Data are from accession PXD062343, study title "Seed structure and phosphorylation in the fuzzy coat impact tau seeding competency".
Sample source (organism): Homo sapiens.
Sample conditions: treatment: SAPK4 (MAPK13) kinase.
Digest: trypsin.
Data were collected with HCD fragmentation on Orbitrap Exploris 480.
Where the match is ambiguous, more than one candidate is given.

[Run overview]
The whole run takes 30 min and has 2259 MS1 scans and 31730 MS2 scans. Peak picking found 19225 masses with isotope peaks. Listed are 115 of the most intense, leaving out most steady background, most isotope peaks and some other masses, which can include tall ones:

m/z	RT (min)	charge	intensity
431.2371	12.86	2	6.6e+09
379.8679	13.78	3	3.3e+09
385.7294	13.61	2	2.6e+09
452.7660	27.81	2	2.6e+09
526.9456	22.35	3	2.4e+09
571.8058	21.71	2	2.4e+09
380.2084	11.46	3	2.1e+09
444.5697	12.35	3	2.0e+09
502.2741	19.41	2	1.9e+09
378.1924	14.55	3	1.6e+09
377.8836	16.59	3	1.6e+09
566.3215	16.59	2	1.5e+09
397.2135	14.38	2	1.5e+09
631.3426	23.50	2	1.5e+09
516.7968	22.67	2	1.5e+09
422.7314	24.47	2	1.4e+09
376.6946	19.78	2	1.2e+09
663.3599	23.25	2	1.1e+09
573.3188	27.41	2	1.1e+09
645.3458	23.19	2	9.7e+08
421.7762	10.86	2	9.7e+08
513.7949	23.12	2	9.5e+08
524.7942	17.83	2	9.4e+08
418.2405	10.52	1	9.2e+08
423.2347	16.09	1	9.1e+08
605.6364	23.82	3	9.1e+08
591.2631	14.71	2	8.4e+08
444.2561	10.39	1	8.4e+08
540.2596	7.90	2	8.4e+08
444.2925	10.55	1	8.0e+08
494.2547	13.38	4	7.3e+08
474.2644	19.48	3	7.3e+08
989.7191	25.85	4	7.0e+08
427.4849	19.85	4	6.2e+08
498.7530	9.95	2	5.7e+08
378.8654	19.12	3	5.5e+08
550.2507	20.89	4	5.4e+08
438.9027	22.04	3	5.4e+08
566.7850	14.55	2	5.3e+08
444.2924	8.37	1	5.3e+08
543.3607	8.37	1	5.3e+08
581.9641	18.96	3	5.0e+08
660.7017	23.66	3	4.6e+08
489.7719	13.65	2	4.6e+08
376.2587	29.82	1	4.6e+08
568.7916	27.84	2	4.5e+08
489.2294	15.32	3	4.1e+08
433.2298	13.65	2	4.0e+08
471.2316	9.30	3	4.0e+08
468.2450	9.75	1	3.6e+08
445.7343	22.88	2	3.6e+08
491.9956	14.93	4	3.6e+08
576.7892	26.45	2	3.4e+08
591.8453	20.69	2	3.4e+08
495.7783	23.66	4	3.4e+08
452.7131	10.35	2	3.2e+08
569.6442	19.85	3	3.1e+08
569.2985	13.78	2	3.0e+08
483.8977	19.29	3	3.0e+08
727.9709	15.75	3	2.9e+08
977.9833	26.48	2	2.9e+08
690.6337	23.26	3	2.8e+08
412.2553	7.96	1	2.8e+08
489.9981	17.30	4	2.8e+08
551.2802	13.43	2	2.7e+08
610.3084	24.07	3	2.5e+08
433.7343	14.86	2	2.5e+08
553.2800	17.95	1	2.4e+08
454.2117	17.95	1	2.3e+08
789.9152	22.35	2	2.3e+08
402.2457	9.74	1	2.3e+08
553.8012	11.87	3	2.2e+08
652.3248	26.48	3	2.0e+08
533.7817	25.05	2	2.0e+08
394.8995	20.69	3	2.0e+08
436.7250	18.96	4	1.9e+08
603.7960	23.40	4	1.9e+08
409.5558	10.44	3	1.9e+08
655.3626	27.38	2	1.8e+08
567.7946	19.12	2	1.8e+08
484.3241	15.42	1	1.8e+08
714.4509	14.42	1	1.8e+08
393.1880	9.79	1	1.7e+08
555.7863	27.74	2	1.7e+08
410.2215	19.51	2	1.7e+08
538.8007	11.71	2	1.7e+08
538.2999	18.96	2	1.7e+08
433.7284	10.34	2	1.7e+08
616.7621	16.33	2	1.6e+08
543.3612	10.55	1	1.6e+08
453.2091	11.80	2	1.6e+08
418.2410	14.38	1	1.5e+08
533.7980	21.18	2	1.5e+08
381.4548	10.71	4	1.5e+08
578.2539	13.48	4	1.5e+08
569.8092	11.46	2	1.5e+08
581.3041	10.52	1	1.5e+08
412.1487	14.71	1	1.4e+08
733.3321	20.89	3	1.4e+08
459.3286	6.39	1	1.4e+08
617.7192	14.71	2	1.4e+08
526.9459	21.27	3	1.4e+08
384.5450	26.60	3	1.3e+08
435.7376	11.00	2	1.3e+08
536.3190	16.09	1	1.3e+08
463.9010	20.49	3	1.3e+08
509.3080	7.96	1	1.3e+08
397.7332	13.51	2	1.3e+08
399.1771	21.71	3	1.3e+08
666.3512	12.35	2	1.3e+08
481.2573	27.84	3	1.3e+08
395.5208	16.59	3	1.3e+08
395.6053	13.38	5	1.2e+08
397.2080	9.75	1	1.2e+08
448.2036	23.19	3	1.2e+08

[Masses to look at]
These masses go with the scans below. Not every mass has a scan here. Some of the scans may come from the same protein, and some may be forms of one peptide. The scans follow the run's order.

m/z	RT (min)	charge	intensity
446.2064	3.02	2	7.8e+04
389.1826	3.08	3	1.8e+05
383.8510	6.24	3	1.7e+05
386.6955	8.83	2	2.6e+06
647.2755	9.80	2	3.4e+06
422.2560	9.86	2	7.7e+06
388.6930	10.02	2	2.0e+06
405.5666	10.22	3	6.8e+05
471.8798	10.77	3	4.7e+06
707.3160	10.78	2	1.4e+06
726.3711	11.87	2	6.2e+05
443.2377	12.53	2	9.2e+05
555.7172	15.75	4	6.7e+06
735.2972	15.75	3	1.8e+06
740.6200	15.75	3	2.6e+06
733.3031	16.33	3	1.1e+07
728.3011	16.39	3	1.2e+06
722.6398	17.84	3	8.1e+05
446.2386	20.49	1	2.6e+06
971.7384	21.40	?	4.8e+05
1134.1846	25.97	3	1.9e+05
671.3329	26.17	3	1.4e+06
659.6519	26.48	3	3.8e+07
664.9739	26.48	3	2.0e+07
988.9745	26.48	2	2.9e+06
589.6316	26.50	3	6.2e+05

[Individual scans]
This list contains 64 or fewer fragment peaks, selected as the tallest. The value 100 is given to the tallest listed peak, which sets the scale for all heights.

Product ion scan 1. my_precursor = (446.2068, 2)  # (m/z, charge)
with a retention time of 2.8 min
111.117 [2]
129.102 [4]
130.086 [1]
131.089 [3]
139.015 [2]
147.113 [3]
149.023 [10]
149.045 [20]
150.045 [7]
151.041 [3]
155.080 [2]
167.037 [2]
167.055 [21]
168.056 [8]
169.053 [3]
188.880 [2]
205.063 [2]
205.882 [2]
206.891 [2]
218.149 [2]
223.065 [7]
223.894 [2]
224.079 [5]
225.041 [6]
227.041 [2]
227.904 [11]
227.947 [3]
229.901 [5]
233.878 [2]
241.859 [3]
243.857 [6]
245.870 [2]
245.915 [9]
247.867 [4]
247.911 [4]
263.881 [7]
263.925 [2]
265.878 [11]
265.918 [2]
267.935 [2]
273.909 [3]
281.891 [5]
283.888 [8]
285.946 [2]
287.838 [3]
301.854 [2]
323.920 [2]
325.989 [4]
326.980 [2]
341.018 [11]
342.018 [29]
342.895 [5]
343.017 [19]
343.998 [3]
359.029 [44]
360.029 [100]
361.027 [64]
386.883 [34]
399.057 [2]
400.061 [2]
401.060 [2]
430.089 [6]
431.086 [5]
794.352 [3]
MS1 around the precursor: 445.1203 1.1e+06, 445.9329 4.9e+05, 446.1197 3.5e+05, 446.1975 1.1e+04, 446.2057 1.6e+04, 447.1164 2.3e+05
Peak labels:
y1	147.113
y2	218.149
y8	794.352
b2	155.080
y1-H2O	129.102
y1-NH3	130.086
Candidate peptides:
* PGSETSDAK [40%]
Source protein: Microtubule-associated protein tau (MAPT, P10636), if the peptide is right

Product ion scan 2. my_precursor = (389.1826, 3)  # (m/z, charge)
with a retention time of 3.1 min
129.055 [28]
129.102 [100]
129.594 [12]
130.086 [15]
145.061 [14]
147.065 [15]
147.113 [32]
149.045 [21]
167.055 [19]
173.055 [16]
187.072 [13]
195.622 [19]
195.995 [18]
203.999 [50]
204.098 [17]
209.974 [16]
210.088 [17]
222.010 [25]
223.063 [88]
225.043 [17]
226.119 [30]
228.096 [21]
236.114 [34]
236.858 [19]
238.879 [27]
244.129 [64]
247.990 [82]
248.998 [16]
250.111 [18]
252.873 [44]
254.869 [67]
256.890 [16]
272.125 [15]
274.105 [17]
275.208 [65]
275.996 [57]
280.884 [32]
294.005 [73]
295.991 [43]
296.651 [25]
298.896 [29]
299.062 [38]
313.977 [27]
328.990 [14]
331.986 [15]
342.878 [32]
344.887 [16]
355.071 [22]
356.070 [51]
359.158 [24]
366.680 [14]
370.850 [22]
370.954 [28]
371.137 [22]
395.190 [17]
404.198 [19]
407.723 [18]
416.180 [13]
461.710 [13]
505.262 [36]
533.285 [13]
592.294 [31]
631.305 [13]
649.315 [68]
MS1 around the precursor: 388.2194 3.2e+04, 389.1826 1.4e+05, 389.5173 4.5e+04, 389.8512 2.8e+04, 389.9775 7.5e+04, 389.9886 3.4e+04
Peak labels:
y1	147.113
y2	275.208
y3++	195.622
y4	505.262
y5	592.294
y5++	296.651
y6	649.315
y8++	404.198
y9++	461.710
b2	244.129
b3	359.158
b4	416.180
y1-H2O	129.102
y1-NH3	130.086
y2-NH3++	129.594
y6-H2O	631.305
y7-H2O++	366.680
y8-H2O++	395.190
b2-H2O	226.119
b5-H2O++	250.111
internal DGT	274.105
Candidate peptides:
* SK(+27.99)DGTGSDDKK [40%]
* (+27.99)-SKDGTGSDDKK [30%]
* S(+27.99)KDGTGSDDKK [20%]
The doubt is over which residue is modified.
Source protein: Microtubule-associated protein tau (MAPT, P10636)

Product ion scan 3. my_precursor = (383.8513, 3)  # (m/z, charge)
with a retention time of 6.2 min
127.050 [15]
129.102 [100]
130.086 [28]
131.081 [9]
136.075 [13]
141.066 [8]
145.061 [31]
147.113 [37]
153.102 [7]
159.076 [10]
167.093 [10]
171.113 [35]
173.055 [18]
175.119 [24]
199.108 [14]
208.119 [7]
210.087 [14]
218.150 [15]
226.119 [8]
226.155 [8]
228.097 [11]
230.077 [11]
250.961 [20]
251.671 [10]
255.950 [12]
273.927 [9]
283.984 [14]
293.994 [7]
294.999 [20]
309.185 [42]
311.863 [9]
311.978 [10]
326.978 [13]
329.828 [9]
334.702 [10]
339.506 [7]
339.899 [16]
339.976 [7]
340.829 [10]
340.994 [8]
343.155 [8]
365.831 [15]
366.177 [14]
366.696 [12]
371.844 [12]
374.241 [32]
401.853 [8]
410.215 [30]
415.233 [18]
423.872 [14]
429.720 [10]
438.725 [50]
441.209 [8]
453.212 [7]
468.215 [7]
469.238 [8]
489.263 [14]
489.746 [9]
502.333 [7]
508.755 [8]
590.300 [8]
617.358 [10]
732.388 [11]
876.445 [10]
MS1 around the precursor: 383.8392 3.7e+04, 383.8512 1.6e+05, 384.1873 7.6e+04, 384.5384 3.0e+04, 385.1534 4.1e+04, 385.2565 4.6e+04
Peak labels:
y1	147.113
y2	218.150
y3	374.241
y4	502.333
y4++	251.671
y5	617.358
y5++	309.185
y6	732.388
y6++	366.696
y7++	410.215
y8	876.445
y8++	438.725
b2	173.055
y1-H2O	129.102
y1-NH3	130.086
y8-H2O++	429.720
y10-H2O++	508.755
a2	145.061
Candidate peptides:
* DGTGSDDKK(+27.99)AK [80%]
* DGTGSDDK(+27.99)KAK [5%]
The doubt is over which residue is modified.
Source protein: Microtubule-associated protein tau (MAPT, P10636)

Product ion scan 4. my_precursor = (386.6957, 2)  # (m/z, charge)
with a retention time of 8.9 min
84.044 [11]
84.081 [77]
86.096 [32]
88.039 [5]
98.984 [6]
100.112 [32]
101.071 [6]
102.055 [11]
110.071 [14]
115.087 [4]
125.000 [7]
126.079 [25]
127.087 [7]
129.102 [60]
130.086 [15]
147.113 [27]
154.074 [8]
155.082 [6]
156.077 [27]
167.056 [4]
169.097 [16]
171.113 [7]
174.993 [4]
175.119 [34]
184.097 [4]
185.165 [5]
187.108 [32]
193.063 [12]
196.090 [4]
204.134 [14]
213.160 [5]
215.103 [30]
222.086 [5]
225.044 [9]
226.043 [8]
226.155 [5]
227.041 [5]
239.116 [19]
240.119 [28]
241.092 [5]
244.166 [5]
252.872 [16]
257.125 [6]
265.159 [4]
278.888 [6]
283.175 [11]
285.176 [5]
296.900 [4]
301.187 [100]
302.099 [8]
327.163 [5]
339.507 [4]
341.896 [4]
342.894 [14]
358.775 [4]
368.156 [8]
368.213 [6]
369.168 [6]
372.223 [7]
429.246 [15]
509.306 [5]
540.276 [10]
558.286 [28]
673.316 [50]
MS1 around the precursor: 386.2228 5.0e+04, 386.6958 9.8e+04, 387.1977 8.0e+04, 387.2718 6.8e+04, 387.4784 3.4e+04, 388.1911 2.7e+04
Peak labels:
y1	147.113
y2	204.134
y3	301.187
y4	372.223
y5	429.246
y6	558.286
y7	673.316
b2	215.103
y1-H2O	129.102
y1-NH3	130.086
y3-H2O	283.175
y6-H2O	540.276
a2	187.108
internal DEG	302.099
Imm-E-H2O	84.044
Imm-K-NH3	84.081
Imm-D	88.039
Imm-E	102.055
Candidate peptides:
* VDEGAPGK [99%]
Source protein: Microtubule-associated protein tau (MAPT, P10636)

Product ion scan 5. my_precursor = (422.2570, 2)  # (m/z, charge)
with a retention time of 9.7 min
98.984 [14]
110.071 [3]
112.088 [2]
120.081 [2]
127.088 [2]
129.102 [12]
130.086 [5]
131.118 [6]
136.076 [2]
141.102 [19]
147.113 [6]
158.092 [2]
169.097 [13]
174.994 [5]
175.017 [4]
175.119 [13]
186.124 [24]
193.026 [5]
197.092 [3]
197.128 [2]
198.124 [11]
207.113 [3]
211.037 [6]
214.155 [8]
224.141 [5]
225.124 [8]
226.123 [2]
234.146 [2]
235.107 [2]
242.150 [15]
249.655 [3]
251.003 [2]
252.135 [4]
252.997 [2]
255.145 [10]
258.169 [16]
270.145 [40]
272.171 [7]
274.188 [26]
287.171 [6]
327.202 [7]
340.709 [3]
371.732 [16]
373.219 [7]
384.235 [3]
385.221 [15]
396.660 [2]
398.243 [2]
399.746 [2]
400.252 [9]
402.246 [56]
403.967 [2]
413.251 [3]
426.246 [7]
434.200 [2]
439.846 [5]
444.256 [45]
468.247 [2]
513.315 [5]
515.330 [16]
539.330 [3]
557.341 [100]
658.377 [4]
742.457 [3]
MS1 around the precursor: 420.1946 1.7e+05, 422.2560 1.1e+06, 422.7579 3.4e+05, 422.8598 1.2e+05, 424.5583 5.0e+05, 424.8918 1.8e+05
Peak labels:
y1	175.119
y2	272.171
y3	373.219
y4	444.256
y5	557.341
y6	742.457
y6++	371.732
b2	287.171
b3	400.252
y1-NH3	158.092
y2-NH3	255.145
y4-H2O	426.246
y5-H2O	539.330
b2-NH3	270.145
precursor-H2O++	413.251
Imm-R-NH3	112.088
Candidate peptides:
* TK(+57.02)IATPR [90%]
Source protein: Microtubule-associated protein tau (MAPT, P10636)

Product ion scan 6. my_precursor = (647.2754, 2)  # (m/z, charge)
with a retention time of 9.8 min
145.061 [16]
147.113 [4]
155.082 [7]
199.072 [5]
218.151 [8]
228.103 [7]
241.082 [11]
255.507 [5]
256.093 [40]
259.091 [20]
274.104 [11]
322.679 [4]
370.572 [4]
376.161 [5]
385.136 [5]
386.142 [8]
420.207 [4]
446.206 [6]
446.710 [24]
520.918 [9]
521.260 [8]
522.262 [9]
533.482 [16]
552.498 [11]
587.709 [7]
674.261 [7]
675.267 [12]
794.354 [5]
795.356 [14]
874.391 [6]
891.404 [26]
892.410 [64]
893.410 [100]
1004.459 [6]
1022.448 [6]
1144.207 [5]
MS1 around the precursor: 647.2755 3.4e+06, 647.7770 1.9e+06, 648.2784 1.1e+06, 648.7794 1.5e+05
Peak labels:
y1	147.113
y2	218.151
y4	420.207
y5	521.260
y8	794.354
y9	891.404
y9++	446.206
b2	145.061
b3	274.104
y9-NH3	874.391
b3-H2O	256.093
b4-H2O	385.136
Candidate peptides:
* GSEEPGSETSDAK [99%]
Source protein: Microtubule-associated protein tau (MAPT, P10636)

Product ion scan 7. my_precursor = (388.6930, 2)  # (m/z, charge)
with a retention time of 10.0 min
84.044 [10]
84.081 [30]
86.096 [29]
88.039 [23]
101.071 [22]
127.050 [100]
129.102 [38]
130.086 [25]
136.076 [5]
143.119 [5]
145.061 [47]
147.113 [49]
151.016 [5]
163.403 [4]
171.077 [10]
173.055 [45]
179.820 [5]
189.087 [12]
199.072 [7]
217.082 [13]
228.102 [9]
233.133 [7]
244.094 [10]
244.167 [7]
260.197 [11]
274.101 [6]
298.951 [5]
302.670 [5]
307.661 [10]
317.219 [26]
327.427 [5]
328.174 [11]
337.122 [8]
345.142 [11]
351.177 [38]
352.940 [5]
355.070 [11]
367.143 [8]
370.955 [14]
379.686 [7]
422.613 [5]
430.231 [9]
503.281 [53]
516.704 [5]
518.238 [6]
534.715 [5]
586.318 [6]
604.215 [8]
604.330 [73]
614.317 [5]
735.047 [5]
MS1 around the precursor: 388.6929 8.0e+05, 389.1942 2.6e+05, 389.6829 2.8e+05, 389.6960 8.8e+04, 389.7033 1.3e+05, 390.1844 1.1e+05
Peak labels:
y1	147.113
y2	260.197
y3	317.219
y5	503.281
y6	604.330
y6++	302.670
b2	173.055
b3	274.101
y1-H2O	129.102
y1-NH3	130.086
y6-H2O	586.318
y7-H2O++	351.177
a2	145.061
precursor-H2O++	379.686
internal DT-CO	189.087
internal DT-H2O	199.072
internal DT	217.082
internal DAG	244.094
internal TDAG	345.142
Imm-K-NH3	84.081
Imm-L/I	86.096
Imm-D	88.039
Candidate peptides:
* GDTDAGLK [95%]
Source protein: Microtubule-associated protein tau (MAPT, P10636)

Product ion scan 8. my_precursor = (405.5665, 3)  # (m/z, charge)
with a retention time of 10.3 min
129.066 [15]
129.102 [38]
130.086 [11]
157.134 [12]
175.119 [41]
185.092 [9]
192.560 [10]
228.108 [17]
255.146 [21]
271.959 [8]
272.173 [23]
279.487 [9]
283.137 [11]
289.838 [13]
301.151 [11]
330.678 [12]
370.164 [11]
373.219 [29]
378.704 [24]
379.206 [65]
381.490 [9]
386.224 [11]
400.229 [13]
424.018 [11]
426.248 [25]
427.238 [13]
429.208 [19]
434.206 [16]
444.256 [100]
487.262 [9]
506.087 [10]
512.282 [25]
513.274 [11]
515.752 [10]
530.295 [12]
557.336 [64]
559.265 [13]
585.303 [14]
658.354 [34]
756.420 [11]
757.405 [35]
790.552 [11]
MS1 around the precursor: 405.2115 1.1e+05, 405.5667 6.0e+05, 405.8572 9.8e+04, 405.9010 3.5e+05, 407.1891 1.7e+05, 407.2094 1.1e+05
Against scan 5, this peptide measures about 371.18 Da heavier. Shared peaks include that scan's y1, y2, y3, y4 and y5. Moved by the same mass: scan 5's b2 to 658.354 (b7 here).
Peak labels:
y1	175.119
y2	272.173
y3	373.219
y4	444.256
y5	557.336
b2	129.066
b5	429.208
b7	658.354
b8++	386.224
y2-NH3	255.146
y4-H2O	426.248
b11-NH3++	512.282
internal DGK	301.151
Candidate peptides:
* GADGKTKIATPR [99%]
Source protein: Microtubule-associated protein tau (MAPT, P10636)

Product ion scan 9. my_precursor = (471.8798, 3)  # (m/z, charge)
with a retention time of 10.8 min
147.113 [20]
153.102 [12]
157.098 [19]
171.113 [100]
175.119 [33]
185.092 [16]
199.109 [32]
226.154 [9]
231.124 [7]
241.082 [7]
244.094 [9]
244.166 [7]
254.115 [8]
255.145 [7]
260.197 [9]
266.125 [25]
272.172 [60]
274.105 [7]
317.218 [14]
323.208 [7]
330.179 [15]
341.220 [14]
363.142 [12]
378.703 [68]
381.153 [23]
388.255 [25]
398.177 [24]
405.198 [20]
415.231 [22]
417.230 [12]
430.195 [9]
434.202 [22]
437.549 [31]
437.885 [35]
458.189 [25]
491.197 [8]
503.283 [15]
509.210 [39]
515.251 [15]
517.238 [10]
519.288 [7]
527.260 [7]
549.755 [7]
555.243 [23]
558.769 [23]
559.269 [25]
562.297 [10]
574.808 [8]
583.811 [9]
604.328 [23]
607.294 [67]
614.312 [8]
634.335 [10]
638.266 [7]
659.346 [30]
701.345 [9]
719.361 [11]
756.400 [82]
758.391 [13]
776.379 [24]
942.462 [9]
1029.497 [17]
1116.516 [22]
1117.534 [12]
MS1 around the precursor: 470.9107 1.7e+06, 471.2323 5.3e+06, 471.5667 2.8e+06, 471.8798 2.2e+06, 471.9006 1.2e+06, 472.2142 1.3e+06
Compared with scan 7, the neutral mass is about 637.25 Da heavier. Shared peaks include scan 7's y1, y2, y3, y5 and y6.
Peak labels:
y1	147.113
y2	260.197
y3	317.218
y4	388.255
y5	503.283
y6	604.328
y7	719.361
y8	776.379
y10++	517.238
b2	266.125
b3	381.153
b4	509.210
y7-H2O	701.345
b3-H2O	363.142
b4-H2O	491.197
internal DAG	244.094
internal GDT	274.105
Candidate peptides:
* HQDQEGDTDAGLK [99%]
Source protein: Microtubule-associated protein tau (MAPT, P10636)

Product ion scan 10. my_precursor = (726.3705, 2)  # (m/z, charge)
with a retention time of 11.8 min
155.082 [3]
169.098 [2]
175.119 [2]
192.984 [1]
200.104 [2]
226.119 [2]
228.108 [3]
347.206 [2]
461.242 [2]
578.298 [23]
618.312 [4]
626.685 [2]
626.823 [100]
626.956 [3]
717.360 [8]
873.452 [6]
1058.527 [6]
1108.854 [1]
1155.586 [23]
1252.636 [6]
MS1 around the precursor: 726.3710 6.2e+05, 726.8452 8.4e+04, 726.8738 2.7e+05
Peak labels:
y1	175.119
y3	347.206
y4	461.242
y7	717.360
y8	873.452
y10	1058.527
y11	1155.586
y11++	578.298
y12	1252.636
y12++	626.823
b3	200.104
y12-NH3++	618.312
internal PG	155.082
internal AP	169.098
Candidate peptides:
* GAAPPGQK(+27.99)GQANATR [90%]
Source protein: Microtubule-associated protein tau (MAPT, P10636)

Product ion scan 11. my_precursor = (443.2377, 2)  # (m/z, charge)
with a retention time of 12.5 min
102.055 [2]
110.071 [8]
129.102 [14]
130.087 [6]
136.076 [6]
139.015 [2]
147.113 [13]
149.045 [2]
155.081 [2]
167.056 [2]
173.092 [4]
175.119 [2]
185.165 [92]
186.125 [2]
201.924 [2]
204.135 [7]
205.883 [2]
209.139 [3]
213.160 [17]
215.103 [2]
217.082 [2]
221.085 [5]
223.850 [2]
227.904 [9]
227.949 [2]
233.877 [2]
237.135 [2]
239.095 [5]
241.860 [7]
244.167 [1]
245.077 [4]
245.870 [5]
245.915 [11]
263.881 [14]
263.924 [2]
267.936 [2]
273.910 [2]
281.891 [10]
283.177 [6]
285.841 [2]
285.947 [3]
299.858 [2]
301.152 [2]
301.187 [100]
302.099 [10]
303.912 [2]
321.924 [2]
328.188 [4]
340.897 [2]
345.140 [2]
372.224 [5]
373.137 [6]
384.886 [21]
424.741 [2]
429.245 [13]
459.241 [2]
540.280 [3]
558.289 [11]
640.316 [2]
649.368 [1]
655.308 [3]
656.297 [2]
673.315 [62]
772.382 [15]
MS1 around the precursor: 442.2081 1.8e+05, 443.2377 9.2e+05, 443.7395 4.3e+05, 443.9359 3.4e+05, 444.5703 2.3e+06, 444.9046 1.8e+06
Relative to scan 4, the neutral mass is about 113.08 Da heavier. Shared peaks include that scan's y1, y2, y3, y4, y5, y6 and y7. Shifted by that mass: that scan's b2 to 328.188 (b3 here).
Peak labels:
y1	147.113
y2	204.135
y3	301.187
y4	372.224
y5	429.245
y6	558.289
y7	673.315
y8	772.382
b2	213.160
b3	328.188
y1-H2O	129.102
y1-NH3	130.087
y2-H2O	186.125
y3-H2O	283.177
y6-H2O	540.280
y7-H2O	655.308
a2	185.165
internal PG	155.081
internal VD	215.103
internal DE-CO	217.082
internal DE	245.077
internal DEG	302.099
internal DEGA	373.137
Imm-E	102.055
Candidate peptides:
* LVDEGAPGK [99%]
Source protein: Microtubule-associated protein tau (MAPT, P10636)

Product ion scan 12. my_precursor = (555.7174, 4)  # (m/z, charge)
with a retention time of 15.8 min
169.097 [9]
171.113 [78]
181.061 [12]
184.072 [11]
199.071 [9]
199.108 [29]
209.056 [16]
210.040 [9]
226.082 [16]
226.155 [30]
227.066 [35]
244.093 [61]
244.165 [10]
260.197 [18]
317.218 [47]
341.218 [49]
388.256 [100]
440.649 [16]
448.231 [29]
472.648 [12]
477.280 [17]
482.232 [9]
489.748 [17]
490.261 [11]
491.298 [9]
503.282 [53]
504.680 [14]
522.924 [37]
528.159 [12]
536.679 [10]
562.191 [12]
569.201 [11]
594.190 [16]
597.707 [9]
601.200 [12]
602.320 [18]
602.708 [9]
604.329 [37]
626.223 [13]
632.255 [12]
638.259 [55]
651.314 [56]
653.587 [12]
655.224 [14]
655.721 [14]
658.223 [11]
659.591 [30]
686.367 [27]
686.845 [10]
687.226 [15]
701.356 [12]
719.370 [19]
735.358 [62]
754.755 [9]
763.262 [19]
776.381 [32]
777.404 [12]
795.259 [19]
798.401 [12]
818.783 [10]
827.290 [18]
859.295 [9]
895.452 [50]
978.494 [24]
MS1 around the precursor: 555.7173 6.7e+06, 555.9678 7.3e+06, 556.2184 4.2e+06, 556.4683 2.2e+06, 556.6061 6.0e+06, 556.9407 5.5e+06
Peak labels: no assignments
Candidate peptides: no reliable match

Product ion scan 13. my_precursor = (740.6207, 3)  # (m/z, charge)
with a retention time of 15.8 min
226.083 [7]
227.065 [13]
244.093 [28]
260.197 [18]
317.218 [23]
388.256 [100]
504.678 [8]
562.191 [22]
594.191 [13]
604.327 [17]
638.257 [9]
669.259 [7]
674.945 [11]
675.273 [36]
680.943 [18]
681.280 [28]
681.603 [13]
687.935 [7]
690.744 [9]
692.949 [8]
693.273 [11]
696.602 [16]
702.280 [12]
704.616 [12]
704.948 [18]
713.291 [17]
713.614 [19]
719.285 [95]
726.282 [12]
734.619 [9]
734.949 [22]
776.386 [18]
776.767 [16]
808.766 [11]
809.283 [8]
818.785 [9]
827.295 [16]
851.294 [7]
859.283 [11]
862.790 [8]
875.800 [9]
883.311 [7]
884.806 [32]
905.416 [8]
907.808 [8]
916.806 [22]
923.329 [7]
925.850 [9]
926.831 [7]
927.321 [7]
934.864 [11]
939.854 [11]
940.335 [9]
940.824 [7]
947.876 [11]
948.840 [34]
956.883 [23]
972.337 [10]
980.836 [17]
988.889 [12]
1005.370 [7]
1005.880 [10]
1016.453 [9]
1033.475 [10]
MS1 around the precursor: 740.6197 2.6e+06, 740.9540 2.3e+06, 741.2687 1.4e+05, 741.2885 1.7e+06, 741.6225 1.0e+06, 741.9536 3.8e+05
Compared with scan 9, this peptide measures about 806.22 Da heavier. Shared peaks include scan 9's y2, y3, y4, y6 and y8.
Peak labels:
y2	260.197
y3	317.218
y4	388.256
y6	604.327
y8	776.386
y9	905.416
y10	1033.475
y13++	726.282
y18++	988.889
y19+++	702.280
b2	244.093
b10++	594.191
b14++	808.766
b15++	859.283
b16++	916.806
b18++	980.836
y10-NH3	1016.453
y18-CH4SO++	956.883
b2-H2O	226.083
b2-NH3	227.065
b16-H2O++	907.808
b18-NH3++	972.337
precursor-CH4SO+++	719.285
precursor-H2O+++	734.619
precursor-NH3+++	734.949
Candidate peptides:
* DQGGYTM(+15.99)HQDQEGDTDAGLK with a calcium ion in place of two protons (+37.947 Da); the site is not settled [90%]
Source protein: Microtubule-associated protein tau (MAPT, P10636)

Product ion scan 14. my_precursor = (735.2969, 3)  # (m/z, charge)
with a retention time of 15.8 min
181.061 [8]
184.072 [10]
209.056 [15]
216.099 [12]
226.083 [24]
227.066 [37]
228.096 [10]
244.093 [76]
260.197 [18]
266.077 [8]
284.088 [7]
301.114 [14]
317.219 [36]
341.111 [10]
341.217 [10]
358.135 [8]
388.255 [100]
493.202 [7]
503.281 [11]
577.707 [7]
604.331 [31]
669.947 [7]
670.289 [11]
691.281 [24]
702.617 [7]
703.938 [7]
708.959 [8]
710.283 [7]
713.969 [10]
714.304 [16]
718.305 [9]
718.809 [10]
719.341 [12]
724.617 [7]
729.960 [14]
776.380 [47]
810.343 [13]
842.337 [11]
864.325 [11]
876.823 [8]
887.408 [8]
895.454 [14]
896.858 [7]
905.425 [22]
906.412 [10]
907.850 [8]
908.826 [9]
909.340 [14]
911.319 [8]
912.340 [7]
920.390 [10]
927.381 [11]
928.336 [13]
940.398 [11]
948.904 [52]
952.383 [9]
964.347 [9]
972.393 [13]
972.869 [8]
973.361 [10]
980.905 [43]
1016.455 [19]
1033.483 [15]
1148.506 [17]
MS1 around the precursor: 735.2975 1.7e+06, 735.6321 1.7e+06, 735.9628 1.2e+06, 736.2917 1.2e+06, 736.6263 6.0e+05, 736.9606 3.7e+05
Peak labels: no assignments
Candidate peptides: no reliable match

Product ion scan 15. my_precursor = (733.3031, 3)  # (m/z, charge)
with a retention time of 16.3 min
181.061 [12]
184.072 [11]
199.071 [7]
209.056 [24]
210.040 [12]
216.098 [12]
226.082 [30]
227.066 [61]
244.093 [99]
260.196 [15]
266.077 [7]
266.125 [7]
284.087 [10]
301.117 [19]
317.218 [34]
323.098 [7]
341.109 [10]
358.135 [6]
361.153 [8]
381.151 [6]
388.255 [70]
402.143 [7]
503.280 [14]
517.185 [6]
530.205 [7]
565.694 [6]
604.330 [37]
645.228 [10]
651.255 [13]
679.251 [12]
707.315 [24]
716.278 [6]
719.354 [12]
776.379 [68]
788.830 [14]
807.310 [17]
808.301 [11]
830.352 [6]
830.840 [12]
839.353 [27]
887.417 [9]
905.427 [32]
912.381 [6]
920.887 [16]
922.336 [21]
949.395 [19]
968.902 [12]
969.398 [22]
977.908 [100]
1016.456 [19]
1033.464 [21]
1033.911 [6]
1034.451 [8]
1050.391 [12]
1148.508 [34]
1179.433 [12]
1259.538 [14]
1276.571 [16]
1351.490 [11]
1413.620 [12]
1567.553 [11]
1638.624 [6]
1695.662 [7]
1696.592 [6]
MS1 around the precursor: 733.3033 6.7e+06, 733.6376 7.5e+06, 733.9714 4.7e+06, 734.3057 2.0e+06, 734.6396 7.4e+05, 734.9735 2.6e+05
Compared with scan 9, this peptide measures about 784.27 Da heavier. Recurring here: that scan's y2, y3, y4, y5, y6, y7 and y8. Moved by the same mass: scan 9's b2 to 1050.391 (b9 here).
Peak labels:
y2	260.196
y3	317.218
y4	388.255
y5	503.280
y6	604.330
y7	719.354
y8	776.379
y9	905.427
y11	1148.508
y12	1276.571
y13	1413.620
y13++	707.315
y14++	788.830
y15++	839.353
y16++	920.887
y17++	949.395
y18++	977.908
b2	244.093
b3	301.117
b4	358.135
b8	922.336
b9	1050.391
y9-H2O	887.417
y10-NH3	1016.456
y12-NH3	1259.538
y15-H2O++	830.352
y15-NH3++	830.840
y16-NH3++	912.381
y18-H2O++	968.902
y18-NH3++	969.398
b2-H2O	226.082
b2-NH3	227.066
b3-NH3	284.087
b4-NH3	341.109
b9-NH3++	517.185
a2	216.098
internal HQ	266.125
internal HQD	381.151
internal TM(+31.99)H	402.143
internal TM(+31.99)HQ	530.205
Candidate peptides:
* DQGGYTM(+31.99)HQDQEGDTDAGLK [90%]
Source protein: Microtubule-associated protein tau (MAPT, P10636)

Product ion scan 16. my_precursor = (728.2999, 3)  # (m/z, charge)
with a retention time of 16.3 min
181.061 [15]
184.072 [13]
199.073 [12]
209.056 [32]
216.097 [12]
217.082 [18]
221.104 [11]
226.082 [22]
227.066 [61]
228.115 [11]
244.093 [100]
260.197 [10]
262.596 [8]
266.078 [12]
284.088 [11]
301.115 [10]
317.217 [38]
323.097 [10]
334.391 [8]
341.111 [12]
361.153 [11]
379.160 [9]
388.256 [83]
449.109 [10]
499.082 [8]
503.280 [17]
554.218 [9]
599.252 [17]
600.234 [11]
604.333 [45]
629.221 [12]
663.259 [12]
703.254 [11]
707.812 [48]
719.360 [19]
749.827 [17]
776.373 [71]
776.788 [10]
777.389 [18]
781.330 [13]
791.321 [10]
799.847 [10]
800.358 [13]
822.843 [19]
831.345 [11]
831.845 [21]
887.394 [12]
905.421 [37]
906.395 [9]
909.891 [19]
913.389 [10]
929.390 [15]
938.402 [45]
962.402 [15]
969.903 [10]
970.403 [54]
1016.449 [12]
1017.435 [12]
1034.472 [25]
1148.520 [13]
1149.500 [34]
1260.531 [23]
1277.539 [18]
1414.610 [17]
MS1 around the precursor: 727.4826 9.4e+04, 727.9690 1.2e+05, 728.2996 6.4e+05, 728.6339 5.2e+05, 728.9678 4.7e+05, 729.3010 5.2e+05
Compared with scan 13, the neutral mass is about 36.96 Da lighter. Recurring here: scan 13's b2, y2, y3, y4, y6, y8 and y9. Moved by the same mass, divided by the ion's charge: that scan's y13++ to 707.812, y18++ to 970.403.
Peak labels:
y2	260.197
y3	317.217
y4	388.256
y5	503.280
y6	604.333
y7	719.360
y8	776.373
y9	905.421
y10	1034.472
y11	1149.500
y12	1277.539
y13	1414.610
y13++	707.812
y14++	781.330
y15++	831.845
y16++	913.389
y18++	970.403
b2	244.093
b3	301.115
y9-H2O	887.394
y10-H2O	1016.449
y10-NH3	1017.435
y12-NH3	1260.531
y15-CH4SO++	799.847
y15-H2O++	822.843
y18-CH4SO++	938.402
b2-H2O	226.082
b2-NH3	227.066
b3-NH3	284.088
b4-NH3	341.111
a2	216.097
internal DT-H2O	199.073
internal DT	217.082
internal GGYT	379.160
Candidate peptides:
* DQGGYTM(+15.99)HQDQ(+0.98)EGDTDAGLK [90%]
* DQGGYTM(+15.99)HQ(+0.98)DQEGDTDAGLK [5%]
The doubt is over which residue is modified.
Source protein: Microtubule-associated protein tau (MAPT, P10636)

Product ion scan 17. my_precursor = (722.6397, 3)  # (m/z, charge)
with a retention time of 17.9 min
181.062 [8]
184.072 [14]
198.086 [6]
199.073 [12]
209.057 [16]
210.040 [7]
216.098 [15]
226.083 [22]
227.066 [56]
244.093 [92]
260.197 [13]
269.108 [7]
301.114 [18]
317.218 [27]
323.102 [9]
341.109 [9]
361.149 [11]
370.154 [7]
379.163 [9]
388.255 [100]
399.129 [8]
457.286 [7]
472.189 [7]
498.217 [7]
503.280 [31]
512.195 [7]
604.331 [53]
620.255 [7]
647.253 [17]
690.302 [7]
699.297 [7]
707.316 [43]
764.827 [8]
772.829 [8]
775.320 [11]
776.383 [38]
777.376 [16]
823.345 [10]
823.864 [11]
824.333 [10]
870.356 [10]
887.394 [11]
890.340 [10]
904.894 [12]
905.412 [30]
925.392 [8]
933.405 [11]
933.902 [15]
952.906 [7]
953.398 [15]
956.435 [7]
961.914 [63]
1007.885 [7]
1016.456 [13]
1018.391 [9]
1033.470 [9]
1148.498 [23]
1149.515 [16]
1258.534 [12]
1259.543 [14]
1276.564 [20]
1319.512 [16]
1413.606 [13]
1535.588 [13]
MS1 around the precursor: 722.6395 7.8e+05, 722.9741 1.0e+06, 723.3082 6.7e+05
Relative to scan 15, this peptide measures about 31.99 Da lighter. Recurring here: that scan's y5, y6, y8, y9, y11, y12, y13 and y13++. Shifted by that mass, divided by the ion's charge: that scan's b8 to 890.340, b9 to 1018.391, y14++ to 772.829, y15++ to 823.345, y16++ to 904.894.
Peak labels:
y2	260.197
y3	317.218
y4	388.255
y5	503.280
y6	604.331
y8	776.383
y9	905.412
y10	1033.470
y11	1148.498
y12	1276.564
y13	1413.606
y13++	707.316
y14++	772.829
y15++	823.345
y16++	904.894
y17++	933.405
y18++	961.914
b2	244.093
b3	301.114
b8	890.340
b9	1018.391
y9-H2O	887.394
y10-NH3	1016.456
y12-H2O	1258.534
y12-NH3	1259.543
y18-H2O++	952.906
y18-NH3++	953.398
b2-H2O	226.083
b2-NH3	227.066
b4-NH3	341.109
a2	216.098
internal MH	269.108
internal TMH	370.154
internal GGYT	379.163
internal MHQD	512.195
y17++ M+1	933.902
Candidate peptides:
* DQGGYTMHQDQEGDTDAGLK [99%]
Source protein: Microtubule-associated protein tau (MAPT, P10636)

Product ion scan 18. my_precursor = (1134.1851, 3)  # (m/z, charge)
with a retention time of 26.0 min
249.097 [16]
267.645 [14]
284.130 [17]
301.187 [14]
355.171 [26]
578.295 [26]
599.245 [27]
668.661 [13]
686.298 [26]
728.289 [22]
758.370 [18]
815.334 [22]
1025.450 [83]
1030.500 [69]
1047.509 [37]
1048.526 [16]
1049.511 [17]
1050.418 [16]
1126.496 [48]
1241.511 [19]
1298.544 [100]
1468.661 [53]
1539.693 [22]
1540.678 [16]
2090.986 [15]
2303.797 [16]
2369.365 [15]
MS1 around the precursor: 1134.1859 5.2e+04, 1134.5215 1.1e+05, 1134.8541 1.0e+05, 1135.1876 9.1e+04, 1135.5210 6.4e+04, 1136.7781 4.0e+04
Peak labels:
y3	284.130
y4	355.171
y6	599.245
y7	728.289
y10	1025.450
y11	1126.496
y12	1241.511
y13	1298.544
y15	1468.661
y16	1539.693
b10	1047.509
b10-NH3	1030.500
b15-NH3++	758.370
internal PHTEI	578.295
Candidate peptides:
* QAAAQPHTEIPEGTTAEEAGIGDTPSLEDEAAGH [90%]
Source protein: Microtubule-associated protein tau (MAPT, P10636)

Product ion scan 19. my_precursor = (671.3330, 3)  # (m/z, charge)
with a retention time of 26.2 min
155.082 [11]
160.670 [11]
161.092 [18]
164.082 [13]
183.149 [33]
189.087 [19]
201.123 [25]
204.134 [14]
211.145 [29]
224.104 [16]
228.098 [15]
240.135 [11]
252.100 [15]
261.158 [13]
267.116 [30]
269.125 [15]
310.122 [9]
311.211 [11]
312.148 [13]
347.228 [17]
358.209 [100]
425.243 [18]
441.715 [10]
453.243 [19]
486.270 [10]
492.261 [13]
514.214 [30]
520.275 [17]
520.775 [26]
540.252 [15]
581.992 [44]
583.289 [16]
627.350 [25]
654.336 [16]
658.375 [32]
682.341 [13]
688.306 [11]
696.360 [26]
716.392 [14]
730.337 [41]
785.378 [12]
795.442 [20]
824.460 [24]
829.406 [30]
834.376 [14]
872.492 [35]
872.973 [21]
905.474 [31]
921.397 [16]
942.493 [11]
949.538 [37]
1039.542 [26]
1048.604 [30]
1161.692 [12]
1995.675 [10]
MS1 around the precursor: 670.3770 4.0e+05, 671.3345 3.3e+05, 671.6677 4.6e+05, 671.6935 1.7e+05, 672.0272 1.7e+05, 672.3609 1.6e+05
Peak labels: no assignments
Candidate peptides: unidentified

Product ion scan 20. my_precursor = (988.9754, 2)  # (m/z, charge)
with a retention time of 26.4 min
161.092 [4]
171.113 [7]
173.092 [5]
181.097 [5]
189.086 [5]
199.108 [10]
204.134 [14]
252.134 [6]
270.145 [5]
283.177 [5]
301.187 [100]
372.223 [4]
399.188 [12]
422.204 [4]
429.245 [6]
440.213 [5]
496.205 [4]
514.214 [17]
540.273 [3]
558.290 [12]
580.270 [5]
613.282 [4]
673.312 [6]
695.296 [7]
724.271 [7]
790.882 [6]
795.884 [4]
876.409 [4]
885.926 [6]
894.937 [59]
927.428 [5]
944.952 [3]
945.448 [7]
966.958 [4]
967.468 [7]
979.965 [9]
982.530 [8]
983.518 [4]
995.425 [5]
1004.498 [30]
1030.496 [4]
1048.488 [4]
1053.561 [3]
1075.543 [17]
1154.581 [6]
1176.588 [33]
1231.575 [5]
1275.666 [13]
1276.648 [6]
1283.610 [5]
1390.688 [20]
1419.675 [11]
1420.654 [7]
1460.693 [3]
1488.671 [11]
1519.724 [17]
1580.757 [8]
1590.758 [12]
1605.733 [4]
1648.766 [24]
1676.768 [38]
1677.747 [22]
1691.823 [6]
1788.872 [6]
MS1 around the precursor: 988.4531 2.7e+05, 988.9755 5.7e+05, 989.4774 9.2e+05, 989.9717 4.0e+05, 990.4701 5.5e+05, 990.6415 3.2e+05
Against scan 11, the neutral mass is about 1091.48 Da heavier. The peaks in common include that scan's y2, y3, y4, y5, y6 and y7. Shifted by that mass: scan 11's b3 to 1419.675 (b14 here).
Peak labels:
y2	204.134
y3	301.187
y4	372.223
y5	429.245
y6	558.290
y7	673.312
y10	982.530
y11	1053.561
y14	1390.688
y15	1519.724
y16	1590.758
y16++	795.884
y17	1691.823
y18	1788.872
y18++	894.937
y19++	945.448
b2	189.086
b7	724.271
b10	995.425
b14	1419.675
b16	1605.733
b17	1676.768
y3-H2O	283.177
y6-H2O	540.273
y18-H2O++	885.926
b5-H2O	440.213
a2	161.092
a17	1648.766
precursor-H2O++	979.965
internal TP-CO	171.113
internal TA	173.092
internal TP-H2O	181.097
internal TP	199.108
internal PTA-H2O	252.134
internal PTA	270.145
internal PTAE	399.188
Candidate peptides:
* STPTAEDVTAPLVDEGAPGK with a sodium ion in place of a proton (+21.982 Da) (unlocalised) [90%]
Source protein: Microtubule-associated protein tau (MAPT, P10636)

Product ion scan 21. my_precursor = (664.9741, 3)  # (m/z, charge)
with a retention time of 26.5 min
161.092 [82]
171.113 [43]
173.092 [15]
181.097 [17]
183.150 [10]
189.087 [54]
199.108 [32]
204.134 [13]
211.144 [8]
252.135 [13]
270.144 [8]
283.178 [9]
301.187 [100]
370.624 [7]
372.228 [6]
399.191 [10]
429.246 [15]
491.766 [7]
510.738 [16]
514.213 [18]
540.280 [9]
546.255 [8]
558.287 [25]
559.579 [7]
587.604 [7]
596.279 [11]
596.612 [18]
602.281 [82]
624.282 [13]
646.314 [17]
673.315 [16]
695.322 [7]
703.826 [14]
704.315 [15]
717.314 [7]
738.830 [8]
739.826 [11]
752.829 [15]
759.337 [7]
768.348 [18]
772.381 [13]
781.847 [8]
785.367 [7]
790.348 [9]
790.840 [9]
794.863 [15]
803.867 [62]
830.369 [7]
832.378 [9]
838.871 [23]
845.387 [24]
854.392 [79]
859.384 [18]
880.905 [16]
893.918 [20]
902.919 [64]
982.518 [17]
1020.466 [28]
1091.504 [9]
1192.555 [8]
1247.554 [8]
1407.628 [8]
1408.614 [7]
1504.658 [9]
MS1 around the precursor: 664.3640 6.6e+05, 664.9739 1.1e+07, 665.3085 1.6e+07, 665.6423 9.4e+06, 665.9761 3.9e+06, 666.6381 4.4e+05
Peak labels: no assignments
Candidate peptides: no peptide assigned

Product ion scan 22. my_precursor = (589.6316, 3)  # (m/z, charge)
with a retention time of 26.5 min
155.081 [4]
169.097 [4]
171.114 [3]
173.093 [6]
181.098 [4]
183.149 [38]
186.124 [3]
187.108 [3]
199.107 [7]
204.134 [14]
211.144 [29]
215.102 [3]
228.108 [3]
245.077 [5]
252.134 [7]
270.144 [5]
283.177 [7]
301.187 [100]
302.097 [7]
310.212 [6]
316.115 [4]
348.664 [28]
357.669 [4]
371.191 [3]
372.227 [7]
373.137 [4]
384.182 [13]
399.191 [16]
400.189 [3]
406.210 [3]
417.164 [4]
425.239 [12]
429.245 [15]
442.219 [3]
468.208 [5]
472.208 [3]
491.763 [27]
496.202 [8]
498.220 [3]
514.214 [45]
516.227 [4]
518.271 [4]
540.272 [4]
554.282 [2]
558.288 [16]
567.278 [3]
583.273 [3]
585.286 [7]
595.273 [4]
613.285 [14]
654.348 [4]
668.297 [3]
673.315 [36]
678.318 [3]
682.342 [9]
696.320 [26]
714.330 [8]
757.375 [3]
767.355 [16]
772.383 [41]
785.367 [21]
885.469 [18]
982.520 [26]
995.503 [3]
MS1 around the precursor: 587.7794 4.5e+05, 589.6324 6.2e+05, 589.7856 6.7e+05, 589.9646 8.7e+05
Against scan 11, this peptide measures about 881.41 Da heavier. Recurring here: that scan's y2, y3, y4, y5, y6, y7 and y8.
Peak labels:
y2	204.134
y3	301.187
y4	372.227
y5	429.245
y6	558.288
y7	673.315
y8	772.383
y9	885.469
y10	982.520
y10++	491.763
b2	199.107
b3	270.144
b4	399.191
b5	514.214
b6	613.285
b7	714.330
b8	785.367
b10	995.503
y2-H2O	186.124
y2-NH3	187.108
y3-H2O	283.177
y6-H2O	540.272
b2-H2O	181.098
b3-H2O	252.134
b5-H2O	496.202
b6-H2O	595.273
b7-H2O	696.320
b8-H2O	767.355
a2	171.114
a4	371.191
a6	585.286
a8	757.375
internal PG	155.081
internal AP	169.097
internal TA	173.093
internal PL-CO	183.149
internal PL	211.144
internal DV	215.102
internal ED	245.077
internal DEG	302.097
internal PLV	310.212
internal AED	316.115
internal DEGA	373.137
internal TAED	417.164
internal PLVD	425.239
internal PLVDE	554.282
Candidate peptides:
* PTAEDVTAPLVDEGAPGK [99%]
Source protein: Microtubule-associated protein tau (MAPT, P10636)

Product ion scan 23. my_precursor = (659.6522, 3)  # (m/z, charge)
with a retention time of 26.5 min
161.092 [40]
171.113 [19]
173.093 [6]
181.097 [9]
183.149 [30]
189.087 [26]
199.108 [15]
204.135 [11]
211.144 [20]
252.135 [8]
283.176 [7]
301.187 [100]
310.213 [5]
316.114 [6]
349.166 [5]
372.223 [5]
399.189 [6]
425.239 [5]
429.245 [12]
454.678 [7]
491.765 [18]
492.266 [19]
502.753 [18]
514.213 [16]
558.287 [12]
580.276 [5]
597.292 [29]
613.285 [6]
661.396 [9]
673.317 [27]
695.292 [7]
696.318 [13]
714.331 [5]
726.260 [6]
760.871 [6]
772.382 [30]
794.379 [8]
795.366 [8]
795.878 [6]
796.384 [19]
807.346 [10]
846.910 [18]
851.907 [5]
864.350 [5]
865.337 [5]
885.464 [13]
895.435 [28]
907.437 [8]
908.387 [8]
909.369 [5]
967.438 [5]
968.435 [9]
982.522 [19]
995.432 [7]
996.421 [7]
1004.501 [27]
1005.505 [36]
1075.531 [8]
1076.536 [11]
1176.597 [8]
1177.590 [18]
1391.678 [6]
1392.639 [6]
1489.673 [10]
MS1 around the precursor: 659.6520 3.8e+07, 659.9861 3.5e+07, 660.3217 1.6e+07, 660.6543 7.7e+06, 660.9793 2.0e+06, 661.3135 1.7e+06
Same neutral mass as scan 20, in a different charge state and at about the same time. A modification may sit on another residue here, which would move the fragments between the two sites. The peaks in common include that scan's b2, y2, y3, y4, y5, y6 and y16++.
Peak labels:
y2	204.135
y3	301.187
y4	372.223
y5	429.245
y6	558.287
y7	695.292
y8	794.379
y9	907.437
y10	1004.501
y10++	502.753
y11	1075.531
y12	1176.597
y16++	795.878
b2	189.087
y3-H2O	283.176
y12-NH3++	580.276
a2	161.092
internal PLV	310.213
internal AED	316.114
internal PTAE	399.189
internal PTAED	514.213
internal PTAEDV	613.285
Candidate peptides:
* STPTAEDVTAPLVDEGAPGK with a sodium ion in place of a proton (+21.982 Da); the site is not settled [90%]
Source protein: Microtubule-associated protein tau (MAPT, P10636)

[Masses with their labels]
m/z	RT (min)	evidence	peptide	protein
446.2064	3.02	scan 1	PGSETSDAK (only a guess)	MAPT, if the peptide is right
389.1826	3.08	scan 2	SK(+27.99)DGTGSDDKK (site uncertain)	MAPT
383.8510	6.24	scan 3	DGTGSDDKK(+27.99)AK (site uncertain)	MAPT
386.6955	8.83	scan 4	VDEGAPGK	MAPT
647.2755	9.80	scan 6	GSEEPGSETSDAK	MAPT
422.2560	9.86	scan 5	TK(+57.02)IATPR	MAPT
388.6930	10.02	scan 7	GDTDAGLK	MAPT
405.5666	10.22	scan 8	GADGKTKIATPR	MAPT
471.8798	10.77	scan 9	HQDQEGDTDAGLK	MAPT
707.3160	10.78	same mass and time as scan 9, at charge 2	HQDQEGDTDAGLK	MAPT
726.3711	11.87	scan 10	GAAPPGQK(+27.99)GQANATR	MAPT
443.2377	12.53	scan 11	LVDEGAPGK	MAPT
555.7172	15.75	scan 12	unassigned	-
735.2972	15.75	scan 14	unassigned	-
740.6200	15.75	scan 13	DQGGYTM(+15.99)HQDQEGDTDAGLK with a calcium ion in place of two protons (+37.947 Da); the site is not settled	MAPT
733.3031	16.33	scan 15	DQGGYTM(+31.99)HQDQEGDTDAGLK	MAPT
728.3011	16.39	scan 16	DQGGYTM(+15.99)HQDQ(+0.98)EGDTDAGLK (site uncertain)	MAPT
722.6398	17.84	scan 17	DQGGYTMHQDQEGDTDAGLK	MAPT
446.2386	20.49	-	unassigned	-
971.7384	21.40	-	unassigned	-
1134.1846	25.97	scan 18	QAAAQPHTEIPEGTTAEEAGIGDTPSLEDEAAGH	MAPT
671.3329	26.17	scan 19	unassigned	-
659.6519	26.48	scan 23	STPTAEDVTAPLVDEGAPGK + a sodium ion in place of a proton (+21.982 Da) (site open)	MAPT
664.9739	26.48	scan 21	unassigned	-
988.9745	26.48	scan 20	STPTAEDVTAPLVDEGAPGK with a sodium ion in place of a proton (+21.982 Da); the site is not settled	MAPT
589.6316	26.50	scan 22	PTAEDVTAPLVDEGAPGK	MAPT

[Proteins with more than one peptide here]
- Scans 2, 3, 4, 5, 6, 7, 8, 9, 10, 11, 13, 15, 16, 17, 18, 20, 22 and 23: 14 peptides of Microtubule-associated protein tau (MAPT, P10636). These scans cover residues 25-44, 55-121, 382-394 and 461-487 of its 758 residues. Scan 1 may belong here too.